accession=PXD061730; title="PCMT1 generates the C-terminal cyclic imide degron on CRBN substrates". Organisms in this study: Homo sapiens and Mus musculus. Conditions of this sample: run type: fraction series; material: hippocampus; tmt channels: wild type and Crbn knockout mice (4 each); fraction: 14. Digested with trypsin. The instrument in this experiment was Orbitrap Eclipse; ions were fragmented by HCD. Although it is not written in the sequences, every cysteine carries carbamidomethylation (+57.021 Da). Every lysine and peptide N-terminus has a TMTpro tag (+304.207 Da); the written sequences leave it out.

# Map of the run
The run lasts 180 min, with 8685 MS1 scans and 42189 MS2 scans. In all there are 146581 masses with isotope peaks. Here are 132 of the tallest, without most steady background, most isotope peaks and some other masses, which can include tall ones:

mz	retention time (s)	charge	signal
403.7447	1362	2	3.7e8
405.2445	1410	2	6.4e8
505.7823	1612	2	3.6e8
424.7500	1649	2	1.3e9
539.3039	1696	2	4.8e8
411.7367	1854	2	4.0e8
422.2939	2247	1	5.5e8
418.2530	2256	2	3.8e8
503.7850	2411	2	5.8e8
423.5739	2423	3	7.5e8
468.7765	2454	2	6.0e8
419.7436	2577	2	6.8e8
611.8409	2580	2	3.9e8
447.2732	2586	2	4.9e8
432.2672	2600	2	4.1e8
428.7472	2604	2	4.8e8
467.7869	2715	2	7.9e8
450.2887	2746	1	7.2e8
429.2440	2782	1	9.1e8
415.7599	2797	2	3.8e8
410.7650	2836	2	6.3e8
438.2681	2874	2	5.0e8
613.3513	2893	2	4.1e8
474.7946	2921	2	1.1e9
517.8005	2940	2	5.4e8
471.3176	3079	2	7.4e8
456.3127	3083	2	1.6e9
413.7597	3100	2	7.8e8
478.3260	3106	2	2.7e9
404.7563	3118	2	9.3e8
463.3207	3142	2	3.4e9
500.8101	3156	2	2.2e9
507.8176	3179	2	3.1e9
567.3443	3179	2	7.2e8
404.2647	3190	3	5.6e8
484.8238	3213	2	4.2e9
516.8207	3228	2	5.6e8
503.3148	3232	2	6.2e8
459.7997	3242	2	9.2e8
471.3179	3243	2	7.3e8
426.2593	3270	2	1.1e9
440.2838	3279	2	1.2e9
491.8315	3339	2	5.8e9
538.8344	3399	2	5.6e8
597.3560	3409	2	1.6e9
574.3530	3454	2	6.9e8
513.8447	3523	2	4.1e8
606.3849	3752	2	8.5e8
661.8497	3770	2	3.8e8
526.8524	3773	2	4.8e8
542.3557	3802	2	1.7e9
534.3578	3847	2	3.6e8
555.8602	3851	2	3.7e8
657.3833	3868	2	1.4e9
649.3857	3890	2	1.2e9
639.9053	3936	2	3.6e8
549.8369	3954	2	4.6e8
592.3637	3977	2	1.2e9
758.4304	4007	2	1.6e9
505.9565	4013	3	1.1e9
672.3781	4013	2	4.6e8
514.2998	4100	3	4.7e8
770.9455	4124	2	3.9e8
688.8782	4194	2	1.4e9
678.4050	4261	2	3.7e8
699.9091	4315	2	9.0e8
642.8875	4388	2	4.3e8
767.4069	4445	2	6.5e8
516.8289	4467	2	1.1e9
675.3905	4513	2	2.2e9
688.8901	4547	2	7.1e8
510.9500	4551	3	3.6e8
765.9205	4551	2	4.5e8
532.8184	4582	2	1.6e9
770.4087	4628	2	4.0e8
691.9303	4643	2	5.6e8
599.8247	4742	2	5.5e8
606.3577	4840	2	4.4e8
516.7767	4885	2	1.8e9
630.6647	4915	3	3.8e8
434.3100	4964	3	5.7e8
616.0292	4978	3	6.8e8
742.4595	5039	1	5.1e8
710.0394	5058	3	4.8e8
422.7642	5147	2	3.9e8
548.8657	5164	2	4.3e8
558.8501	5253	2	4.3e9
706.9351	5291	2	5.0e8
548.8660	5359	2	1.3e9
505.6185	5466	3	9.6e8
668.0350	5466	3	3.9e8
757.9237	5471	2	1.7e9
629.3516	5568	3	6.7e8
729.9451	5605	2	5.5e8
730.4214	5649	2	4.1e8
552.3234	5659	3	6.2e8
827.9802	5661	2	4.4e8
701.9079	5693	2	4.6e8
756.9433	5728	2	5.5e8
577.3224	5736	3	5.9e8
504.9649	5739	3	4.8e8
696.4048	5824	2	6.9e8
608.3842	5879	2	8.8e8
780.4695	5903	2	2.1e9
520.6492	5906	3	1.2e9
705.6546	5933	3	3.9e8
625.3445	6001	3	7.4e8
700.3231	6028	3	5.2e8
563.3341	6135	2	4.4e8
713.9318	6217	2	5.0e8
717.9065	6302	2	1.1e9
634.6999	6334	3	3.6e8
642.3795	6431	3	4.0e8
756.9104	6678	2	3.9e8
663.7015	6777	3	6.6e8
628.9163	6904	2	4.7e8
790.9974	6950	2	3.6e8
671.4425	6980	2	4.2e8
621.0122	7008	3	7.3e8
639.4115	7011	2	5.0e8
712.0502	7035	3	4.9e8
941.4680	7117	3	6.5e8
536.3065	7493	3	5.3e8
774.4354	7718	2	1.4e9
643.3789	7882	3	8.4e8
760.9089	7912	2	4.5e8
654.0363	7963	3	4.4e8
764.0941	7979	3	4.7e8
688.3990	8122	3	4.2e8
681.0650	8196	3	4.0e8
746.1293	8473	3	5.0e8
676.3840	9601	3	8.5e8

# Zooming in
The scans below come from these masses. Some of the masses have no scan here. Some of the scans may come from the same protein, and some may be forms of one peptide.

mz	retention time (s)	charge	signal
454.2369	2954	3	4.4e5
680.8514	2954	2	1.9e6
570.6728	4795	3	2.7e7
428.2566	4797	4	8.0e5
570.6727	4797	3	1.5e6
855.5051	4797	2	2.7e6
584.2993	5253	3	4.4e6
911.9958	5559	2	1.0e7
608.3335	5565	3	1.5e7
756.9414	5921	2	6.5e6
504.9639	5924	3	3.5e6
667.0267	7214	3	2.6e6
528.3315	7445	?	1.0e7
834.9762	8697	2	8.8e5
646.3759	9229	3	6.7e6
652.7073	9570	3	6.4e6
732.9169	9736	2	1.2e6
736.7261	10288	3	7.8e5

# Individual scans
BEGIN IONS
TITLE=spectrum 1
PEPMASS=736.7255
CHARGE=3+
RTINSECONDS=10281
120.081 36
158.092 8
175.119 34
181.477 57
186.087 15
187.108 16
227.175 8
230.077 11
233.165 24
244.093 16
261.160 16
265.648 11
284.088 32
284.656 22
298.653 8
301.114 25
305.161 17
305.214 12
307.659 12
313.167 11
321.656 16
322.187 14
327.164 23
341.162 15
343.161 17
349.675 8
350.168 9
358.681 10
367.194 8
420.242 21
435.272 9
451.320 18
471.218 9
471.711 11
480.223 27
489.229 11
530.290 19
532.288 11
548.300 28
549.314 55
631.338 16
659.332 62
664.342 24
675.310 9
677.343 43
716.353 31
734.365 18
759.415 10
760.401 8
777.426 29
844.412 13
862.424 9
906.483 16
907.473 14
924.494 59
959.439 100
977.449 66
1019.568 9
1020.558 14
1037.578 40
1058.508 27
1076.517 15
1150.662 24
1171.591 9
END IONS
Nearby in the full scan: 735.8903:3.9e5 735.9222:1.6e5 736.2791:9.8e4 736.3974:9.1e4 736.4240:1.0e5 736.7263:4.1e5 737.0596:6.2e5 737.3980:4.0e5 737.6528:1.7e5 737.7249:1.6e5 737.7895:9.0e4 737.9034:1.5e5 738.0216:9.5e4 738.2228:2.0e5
Likeliest peptide: none found

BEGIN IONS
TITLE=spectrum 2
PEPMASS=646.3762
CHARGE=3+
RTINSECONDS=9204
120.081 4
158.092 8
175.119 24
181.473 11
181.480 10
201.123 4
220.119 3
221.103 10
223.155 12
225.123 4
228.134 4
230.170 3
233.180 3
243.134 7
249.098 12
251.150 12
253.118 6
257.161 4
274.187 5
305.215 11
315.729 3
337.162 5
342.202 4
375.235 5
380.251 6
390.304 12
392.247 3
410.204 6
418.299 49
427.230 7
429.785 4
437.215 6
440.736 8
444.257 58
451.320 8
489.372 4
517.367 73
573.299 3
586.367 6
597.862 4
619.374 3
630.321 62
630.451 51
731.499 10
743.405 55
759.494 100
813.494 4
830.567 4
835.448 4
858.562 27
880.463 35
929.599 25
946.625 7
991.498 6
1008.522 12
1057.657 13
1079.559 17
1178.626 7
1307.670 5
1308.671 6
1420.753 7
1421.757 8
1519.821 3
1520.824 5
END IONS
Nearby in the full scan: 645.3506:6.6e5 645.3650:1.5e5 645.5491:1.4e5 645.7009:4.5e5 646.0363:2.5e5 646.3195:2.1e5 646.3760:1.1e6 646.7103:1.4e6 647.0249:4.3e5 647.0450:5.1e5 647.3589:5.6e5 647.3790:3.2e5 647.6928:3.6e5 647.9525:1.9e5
Likeliest peptide: LVLEVAQHLGES(-18.01)TVR
Probability: 85%
Alternatives: LVLEVAQHLGEST(-18.01)VR (5%)
Positional isomers that this scan does not fully resolve.
Protein: ATP synthase F(1) complex catalytic subunit beta, mitochondrial (Atp5f1b, P56480)
Ion assignments, assuming the first: 175.119 is y1; 274.187 is y2; 375.235 is y3; 444.257 is y4; 573.299 is y5; 630.321 is y6; 743.405 is y7; 880.463 is y8; 440.736 is y8^2+; 1008.522 is y9; 1079.559 is y10; 1178.626 is y11; 1307.670 is y12; 1420.753 is y13; 1519.821 is y14; 418.299 is b1; 517.367 is b2; 630.451 is b3; 759.494 is b4; 858.562 is b5; 929.599 is b6; 1057.657 is b7; 597.862 is b8^2+; 158.092 is y1-NH3; 257.161 is y2-NH3; 427.230 is y4-NH3; 991.498 is y9-NH3; 390.304 is a1; 489.372 is a2; 731.499 is a4; 830.567 is a5; 201.123 is int. TV; 223.155 is int. HL-CO; 225.123 is int. LE-H2O; 243.134 is int. LE; 251.150 is int. HL; 337.162 is int. AQH; 342.202 is int. VLE; 437.215 is int. HLGE; 305.215 is whole tag; 1308.671 is y12 isotope; 1421.757 is y13 isotope; 1520.824 is y14 isotope

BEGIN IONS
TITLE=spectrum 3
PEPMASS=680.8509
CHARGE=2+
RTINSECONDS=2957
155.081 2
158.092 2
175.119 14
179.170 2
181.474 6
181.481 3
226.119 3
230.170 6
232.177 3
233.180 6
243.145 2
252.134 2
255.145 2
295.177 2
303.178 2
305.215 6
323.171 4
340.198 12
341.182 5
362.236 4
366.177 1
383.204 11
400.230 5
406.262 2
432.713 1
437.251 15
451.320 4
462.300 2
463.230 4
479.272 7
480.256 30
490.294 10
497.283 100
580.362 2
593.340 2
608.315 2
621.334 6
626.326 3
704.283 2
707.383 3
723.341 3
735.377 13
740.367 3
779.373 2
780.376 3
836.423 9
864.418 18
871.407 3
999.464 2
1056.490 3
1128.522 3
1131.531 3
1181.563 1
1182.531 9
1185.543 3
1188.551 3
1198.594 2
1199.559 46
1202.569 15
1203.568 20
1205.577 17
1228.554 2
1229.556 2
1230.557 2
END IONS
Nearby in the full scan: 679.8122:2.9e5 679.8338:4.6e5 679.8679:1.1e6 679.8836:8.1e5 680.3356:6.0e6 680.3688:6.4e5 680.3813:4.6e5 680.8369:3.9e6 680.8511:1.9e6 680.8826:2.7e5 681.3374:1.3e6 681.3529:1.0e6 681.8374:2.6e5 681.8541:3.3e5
Likeliest peptide: GQMNEPPGAR
Probability: 99%
Alternatives: none in contention
Protein: ATP synthase F(1) complex catalytic subunit beta, mitochondrial (Atp5f1b, P56480)
Ion assignments: 175.119 is y1; 303.178 is y3; 400.230 is y4; 497.283 is y5; 626.326 is y6; 740.367 is y7; 871.407 is y8; 999.464 is y9; 362.236 is b1; 490.294 is b2; 621.334 is b3; 735.377 is b4; 864.418 is b5; 158.092 is y1-NH3; 383.204 is y4-NH3; 480.256 is y5-NH3; 608.315 is y6-H2O; 723.341 is y7-NH3; 462.300 is a2; 593.340 is a3; 707.383 is a4; 836.423 is a5; 155.081 is int. PG; 226.119 is int. PGA; 252.134 is int. PPG; 323.171 is int. PPGA; 305.215 is whole tag

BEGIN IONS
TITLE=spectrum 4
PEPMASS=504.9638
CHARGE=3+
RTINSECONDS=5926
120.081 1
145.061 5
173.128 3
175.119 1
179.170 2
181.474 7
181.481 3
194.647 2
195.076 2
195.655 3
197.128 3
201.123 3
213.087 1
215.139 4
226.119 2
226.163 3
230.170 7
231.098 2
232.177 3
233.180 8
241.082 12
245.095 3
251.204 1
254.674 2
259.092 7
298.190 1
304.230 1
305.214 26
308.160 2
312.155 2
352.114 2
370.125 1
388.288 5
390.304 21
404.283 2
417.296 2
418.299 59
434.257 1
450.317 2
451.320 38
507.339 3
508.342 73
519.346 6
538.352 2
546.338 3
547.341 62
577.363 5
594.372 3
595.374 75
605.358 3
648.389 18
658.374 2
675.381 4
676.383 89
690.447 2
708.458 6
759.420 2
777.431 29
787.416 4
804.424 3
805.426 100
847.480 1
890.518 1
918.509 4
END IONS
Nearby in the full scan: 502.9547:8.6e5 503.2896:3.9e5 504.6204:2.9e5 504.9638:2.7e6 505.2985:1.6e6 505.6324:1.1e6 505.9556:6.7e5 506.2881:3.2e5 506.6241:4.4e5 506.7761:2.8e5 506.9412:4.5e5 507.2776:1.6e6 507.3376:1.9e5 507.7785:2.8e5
Likeliest peptide: IEEELSGK
Probability: 90%
Alternatives: none in contention
Protein: Nuclear pore complex protein Nup85 (Nup85, Q8R480)
Ion assignments: 451.320 is y1; 226.163 is y1^2+; 508.342 is y2; 254.674 is y2^2+; 595.374 is y3; 298.190 is y3^2+; 708.458 is y4; 418.299 is b1; 547.341 is b2; 676.383 is b3; 805.426 is b4; 918.509 is b5; 577.363 is y3-H2O; 690.447 is y4-H2O; 658.374 is b3-H2O; 787.416 is b4-H2O; 390.304 is a1; 519.346 is a2; 648.389 is a3; 777.431 is a4; 890.518 is a5; 145.061 is int. SG; 173.128 is int. LS-CO; 201.123 is int. LS; 231.098 is int. EE-CO; 241.082 is int. EE-H2O; 259.092 is int. EE; 305.214 is whole tag

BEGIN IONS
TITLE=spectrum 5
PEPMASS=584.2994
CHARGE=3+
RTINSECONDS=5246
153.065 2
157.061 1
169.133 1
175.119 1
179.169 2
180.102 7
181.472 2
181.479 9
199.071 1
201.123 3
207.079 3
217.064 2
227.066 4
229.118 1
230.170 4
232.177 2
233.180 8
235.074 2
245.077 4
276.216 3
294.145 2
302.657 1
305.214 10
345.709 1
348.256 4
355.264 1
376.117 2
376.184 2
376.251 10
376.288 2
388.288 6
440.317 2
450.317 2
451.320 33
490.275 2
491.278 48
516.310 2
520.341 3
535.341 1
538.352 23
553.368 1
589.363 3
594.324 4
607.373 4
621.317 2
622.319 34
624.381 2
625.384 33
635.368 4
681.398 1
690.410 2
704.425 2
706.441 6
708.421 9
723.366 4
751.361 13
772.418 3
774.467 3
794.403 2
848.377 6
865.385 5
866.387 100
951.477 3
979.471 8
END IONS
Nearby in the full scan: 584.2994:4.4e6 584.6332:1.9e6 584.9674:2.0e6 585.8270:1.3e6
Likeliest peptide: ADMEDLM(+15.99)SSK
Probability: 99%
Alternatives: none in contention
Protein: Myosin-10 (Myh10, Q61879)
Ion assignments: 451.320 is y1; 538.352 is y2; 625.384 is y3; 772.418 is y4; 376.251 is b1; 491.278 is b2; 622.319 is b3; 751.361 is b4; 866.387 is b5; 979.471 is b6; 520.341 is y2-H2O; 607.373 is y3-H2O; 708.421 is y4-CH4SO; 848.377 is b5-H2O; 348.256 is a1; 594.324 is a3; 723.366 is a4; 951.477 is a6; 201.123 is int. DL-CO; 207.079 is int. M(+15.99)S-CO; 217.064 is int. M(+15.99)S-H2O; 227.066 is int. ED-H2O; 229.118 is int. DL; 235.074 is int. M(+15.99)S; 245.077 is int. ED; 376.117 is int. DME; 305.214 is whole tag

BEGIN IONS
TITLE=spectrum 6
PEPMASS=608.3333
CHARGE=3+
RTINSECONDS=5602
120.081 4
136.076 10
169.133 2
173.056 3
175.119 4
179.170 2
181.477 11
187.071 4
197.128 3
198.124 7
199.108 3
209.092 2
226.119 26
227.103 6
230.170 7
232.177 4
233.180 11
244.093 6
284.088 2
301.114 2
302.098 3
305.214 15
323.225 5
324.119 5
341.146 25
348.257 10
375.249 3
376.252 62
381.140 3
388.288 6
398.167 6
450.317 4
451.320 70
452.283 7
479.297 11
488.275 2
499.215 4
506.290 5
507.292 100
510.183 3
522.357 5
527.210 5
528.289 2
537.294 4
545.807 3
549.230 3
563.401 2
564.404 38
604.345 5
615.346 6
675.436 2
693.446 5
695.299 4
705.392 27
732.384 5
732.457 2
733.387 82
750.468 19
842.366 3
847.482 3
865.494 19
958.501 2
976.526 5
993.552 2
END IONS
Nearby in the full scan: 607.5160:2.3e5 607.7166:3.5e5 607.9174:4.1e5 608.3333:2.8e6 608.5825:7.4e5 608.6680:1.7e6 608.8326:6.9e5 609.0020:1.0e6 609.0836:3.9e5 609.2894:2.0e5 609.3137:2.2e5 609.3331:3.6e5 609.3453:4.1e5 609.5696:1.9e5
Likeliest peptide: AMPEPQDGELK
Probability: 99%
Alternatives: none in contention
Protein: Synaptic vesicle membrane protein VAT-1 homolog-like (Vat1l, Q80TB8)
Ion assignments: 451.320 is y1; 564.404 is y2; 693.446 is y3; 750.468 is y4; 865.494 is y5; 993.552 is y6; 545.807 is y7^2+; 376.252 is b1; 507.292 is b2; 604.345 is b3; 733.387 is b4; 958.501 is b6; 675.436 is y3-H2O; 732.457 is y4-H2O; 847.482 is y5-H2O; 976.526 is y6-NH3; 488.275 is y6-H2O^2+; 537.294 is y7-NH3^2+; 348.257 is a1; 479.297 is a2; 705.392 is a4; 173.056 is int. DG; 187.071 is int. GE; 198.124 is int. PQ-CO; 199.108 is int. PE-CO; 209.092 is int. PE-H2O; 226.119 is int. PQ; 227.103 is int. PE; 244.093 is int. QD; 284.088 is int. DGE-H2O; 301.114 is int. QDG; 302.098 is int. DGE; 341.146 is int. PQD; 398.167 is int. PQDG; 527.210 is int. PQDGE; 305.214 is whole tag

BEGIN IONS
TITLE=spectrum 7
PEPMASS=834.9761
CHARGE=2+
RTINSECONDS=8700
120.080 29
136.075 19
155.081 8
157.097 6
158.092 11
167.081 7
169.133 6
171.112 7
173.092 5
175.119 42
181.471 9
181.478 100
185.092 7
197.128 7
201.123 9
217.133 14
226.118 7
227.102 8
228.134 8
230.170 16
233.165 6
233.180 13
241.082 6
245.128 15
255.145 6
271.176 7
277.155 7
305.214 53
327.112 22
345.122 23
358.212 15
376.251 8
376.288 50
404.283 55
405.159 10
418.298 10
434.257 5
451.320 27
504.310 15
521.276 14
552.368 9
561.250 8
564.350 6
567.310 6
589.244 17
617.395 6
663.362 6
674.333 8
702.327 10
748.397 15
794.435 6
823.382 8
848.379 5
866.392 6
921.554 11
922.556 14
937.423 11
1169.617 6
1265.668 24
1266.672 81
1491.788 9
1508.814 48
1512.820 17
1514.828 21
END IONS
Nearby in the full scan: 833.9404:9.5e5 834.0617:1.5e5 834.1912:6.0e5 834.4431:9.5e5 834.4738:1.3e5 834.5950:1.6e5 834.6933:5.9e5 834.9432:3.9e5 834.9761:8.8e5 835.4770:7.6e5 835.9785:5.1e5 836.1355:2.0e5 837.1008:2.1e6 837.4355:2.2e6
Likeliest peptide: VPSCPFIYIIR
Probability: 90%
Alternatives: none in contention
Protein: Nuclear pore complex protein Nup85 (Nup85, Q8R480)
Ion assignments: 175.119 is y1; 564.350 is y4; 921.554 is y7; 1265.668 is y10; 404.283 is b1; 748.397 is b4; 158.092 is y1-NH3; 271.176 is y2-NH3; 376.288 is a1; 327.112 is int. PSC-H2O; 345.122 is int. PSC; 358.212 is int. PFI; 405.159 is int. CPF; 521.276 is int. PFIY; 589.244 is int. PSCPF; 702.327 is int. PSCPFI; 120.080 is immonium F; 136.075 is immonium Y; 305.214 is whole tag

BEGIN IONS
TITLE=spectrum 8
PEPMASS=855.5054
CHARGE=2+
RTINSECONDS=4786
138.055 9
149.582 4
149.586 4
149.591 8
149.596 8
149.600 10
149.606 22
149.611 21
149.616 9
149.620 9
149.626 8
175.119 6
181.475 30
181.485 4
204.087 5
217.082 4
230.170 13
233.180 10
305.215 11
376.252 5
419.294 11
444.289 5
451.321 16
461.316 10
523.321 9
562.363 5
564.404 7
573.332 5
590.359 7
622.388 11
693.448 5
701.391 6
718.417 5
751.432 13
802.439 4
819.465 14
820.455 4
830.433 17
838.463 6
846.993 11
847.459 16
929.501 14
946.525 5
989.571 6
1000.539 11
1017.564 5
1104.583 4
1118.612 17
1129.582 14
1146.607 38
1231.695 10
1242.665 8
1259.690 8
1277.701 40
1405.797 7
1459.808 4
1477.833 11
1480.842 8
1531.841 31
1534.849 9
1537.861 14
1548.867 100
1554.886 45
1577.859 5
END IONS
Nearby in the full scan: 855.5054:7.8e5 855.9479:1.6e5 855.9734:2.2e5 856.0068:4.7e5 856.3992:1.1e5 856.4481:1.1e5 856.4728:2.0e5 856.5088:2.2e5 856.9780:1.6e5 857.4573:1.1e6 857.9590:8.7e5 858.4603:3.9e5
Likeliest peptide: REQEVAELK
Probability: 99%
Alternatives: none in contention
Protein: Myosin-10 (Myh10, Q61879)
Ion assignments: 451.321 is y1; 564.404 is y2; 693.448 is y3; 461.316 is b1; 590.359 is b2; 718.417 is b3; 847.459 is b4; 946.525 is b5; 1017.564 is b6; 1146.607 is b7; 1259.690 is b8; 1231.695 is y8-H2O; 573.332 is b2-NH3; 701.391 is b3-NH3; 830.433 is b4-NH3; 929.501 is b5-NH3; 1000.539 is b6-NH3; 1129.582 is b7-NH3; 1242.665 is b8-NH3; 562.363 is a2; 819.465 is a4; 989.571 is a6; 1118.612 is a7; 846.993 is p-NH3^2+; 305.215 is whole tag

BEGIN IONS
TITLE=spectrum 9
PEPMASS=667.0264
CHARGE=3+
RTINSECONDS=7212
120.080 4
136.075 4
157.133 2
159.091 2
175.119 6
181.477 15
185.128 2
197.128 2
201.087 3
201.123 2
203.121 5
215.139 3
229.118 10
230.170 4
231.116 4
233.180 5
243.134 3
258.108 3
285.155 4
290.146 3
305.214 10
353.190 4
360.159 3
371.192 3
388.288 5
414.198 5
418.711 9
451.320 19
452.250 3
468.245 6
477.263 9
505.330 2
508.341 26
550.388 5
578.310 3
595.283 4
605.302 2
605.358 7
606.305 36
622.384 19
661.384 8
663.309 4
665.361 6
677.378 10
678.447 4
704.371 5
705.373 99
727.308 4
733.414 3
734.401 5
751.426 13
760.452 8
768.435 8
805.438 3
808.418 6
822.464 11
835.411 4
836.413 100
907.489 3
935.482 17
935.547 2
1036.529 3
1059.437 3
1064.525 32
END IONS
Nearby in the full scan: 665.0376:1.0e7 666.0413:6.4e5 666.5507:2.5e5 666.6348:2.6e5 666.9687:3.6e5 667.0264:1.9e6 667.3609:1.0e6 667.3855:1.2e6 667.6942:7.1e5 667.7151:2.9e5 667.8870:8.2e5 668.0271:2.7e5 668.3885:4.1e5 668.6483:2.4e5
Likeliest peptide: GDEVMVELAENGK
Probability: 99%
Alternatives: none in contention
Protein: Myosin-10 (Myh10, Q61879)
Ion assignments: 451.320 is y1; 508.341 is y2; 622.384 is y3; 751.426 is y4; 822.464 is y5; 935.547 is y6; 477.263 is b2; 606.305 is b3; 705.373 is b4; 836.413 is b5; 935.482 is b6; 1064.525 is b7; 605.358 is y3-NH3; 733.414 is y4-H2O; 734.401 is y4-NH3; 805.438 is y5-NH3; 578.310 is a3; 677.378 is a4; 808.418 is a5; 907.489 is a6; 1036.529 is a7; 157.133 is int. LA-CO; 185.128 is int. LA; 201.087 is int. AE; 201.123 is int. EV-CO; 203.121 is int. VM-CO; 215.139 is int. EL-CO; 229.118 is int. EV; 231.116 is int. VM; 243.134 is int. EL; 360.159 is int. EVM; 305.214 is whole tag

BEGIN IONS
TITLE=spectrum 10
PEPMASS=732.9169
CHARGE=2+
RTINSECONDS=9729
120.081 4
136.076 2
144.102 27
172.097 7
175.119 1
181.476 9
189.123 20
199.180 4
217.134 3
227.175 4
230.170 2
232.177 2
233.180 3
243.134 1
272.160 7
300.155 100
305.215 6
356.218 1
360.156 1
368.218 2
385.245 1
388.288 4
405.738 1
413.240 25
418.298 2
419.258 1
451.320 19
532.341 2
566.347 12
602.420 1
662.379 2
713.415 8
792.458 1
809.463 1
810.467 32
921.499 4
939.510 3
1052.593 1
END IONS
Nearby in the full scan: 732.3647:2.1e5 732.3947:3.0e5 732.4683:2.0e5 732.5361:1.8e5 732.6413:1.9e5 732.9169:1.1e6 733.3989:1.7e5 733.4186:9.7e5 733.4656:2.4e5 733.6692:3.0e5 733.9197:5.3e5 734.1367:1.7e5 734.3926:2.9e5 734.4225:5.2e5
Likeliest peptide: unassigned

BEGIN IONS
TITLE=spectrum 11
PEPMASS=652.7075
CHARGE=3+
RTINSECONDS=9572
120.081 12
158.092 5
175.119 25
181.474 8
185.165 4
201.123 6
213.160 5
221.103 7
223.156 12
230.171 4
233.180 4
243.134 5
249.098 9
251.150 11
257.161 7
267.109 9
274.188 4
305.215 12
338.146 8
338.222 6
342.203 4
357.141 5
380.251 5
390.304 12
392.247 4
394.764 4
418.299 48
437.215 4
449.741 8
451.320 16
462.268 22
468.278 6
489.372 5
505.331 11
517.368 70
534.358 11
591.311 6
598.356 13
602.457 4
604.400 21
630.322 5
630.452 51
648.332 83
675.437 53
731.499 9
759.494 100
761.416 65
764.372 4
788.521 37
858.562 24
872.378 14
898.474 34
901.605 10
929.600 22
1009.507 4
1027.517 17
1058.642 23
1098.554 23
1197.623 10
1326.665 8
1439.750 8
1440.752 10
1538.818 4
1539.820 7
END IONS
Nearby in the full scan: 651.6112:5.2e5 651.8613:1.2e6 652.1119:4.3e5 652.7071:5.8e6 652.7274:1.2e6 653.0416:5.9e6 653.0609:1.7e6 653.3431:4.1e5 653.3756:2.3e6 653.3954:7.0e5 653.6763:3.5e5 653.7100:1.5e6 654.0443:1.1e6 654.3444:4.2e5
Against scan 2, this peptide measures about 18.99 Da heavier. Shared peaks include scan 2's b1, b2, b3, b4, b5, b6, y1 and y2. Shifted by that mass: that scan's y9 to 1027.517, y10 to 1098.554, y11 to 1197.623, y12 to 1326.665, y13 to 1439.750.
Likeliest peptide: LVLEVAQ(+0.98)HLGESTVR
Probability: 99%
Alternatives: none in contention
Protein: ATP synthase F(1) complex catalytic subunit beta, mitochondrial (Atp5f1b, P56480)
Ion assignments: 175.119 is y1; 274.188 is y2; 462.268 is y4; 591.311 is y5; 648.332 is y6; 761.416 is y7; 898.474 is y8; 449.741 is y8^2+; 1027.517 is y9; 1098.554 is y10; 1197.623 is y11; 1326.665 is y12; 1439.750 is y13; 1538.818 is y14; 418.299 is b1; 517.368 is b2; 630.452 is b3; 759.494 is b4; 858.562 is b5; 929.600 is b6; 1058.642 is b7; 598.356 is b8^2+; 158.092 is y1-NH3; 257.161 is y2-NH3; 630.322 is y6-H2O; 1009.507 is y9-H2O; 390.304 is a1; 489.372 is a2; 602.457 is a3; 731.499 is a4; 901.605 is a6; 185.165 is int. VL-CO; 201.123 is int. TV; 213.160 is int. VL; 223.156 is int. HL-CO; 243.134 is int. LE; 251.150 is int. HL; 267.109 is int. Q(+0.98)H; 338.146 is int. AQ(+0.98)H; 342.203 is int. VLE; 437.215 is int. VAQ(+0.98)H; 305.215 is whole tag; 1440.752 is y13 isotope; 1539.820 is y14 isotope

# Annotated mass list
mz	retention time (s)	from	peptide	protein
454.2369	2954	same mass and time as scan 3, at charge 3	GQMNEPPGAR	Atp5f1b
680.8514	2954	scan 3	GQMNEPPGAR	Atp5f1b
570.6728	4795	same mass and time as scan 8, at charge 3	REQEVAELK	Myh10
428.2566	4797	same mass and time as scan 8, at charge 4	REQEVAELK	Myh10
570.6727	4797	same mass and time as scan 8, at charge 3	REQEVAELK	Myh10
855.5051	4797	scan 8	REQEVAELK	Myh10
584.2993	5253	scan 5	ADMEDLM(+15.99)SSK	Myh10
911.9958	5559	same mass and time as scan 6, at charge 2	AMPEPQDGELK	Vat1l
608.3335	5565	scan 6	AMPEPQDGELK	Vat1l
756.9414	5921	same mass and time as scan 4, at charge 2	IEEELSGK	Nup85
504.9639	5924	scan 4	IEEELSGK	Nup85
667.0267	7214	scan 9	GDEVMVELAENGK	Myh10
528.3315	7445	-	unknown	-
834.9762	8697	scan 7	VPSCPFIYIIR	Nup85
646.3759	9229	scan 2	LVLEVAQHLGES(-18.01)TVR (site uncertain)	Atp5f1b
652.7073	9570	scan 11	LVLEVAQ(+0.98)HLGESTVR	Atp5f1b
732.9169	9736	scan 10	unknown	-
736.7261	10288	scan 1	unknown	-

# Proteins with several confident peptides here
- Scans 2, 3 and 11: 2 peptides of ATP synthase F(1) complex catalytic subunit beta, mitochondrial (Atp5f1b, P56480). These scans cover residues 95-109 and 270-279 of its 529 residues.
- Scans 4 and 7: 2 peptides of Nuclear pore complex protein Nup85 (Nup85, Q8R480). These scans cover residues 48-58 and 85-92 of its 656 residues.
- Scans 5, 8 and 9: 3 peptides of Myosin-10 (Myh10, Q61879). These scans cover residues 55-67, 1172-1180 and 1511-1520 of its 1976 residues.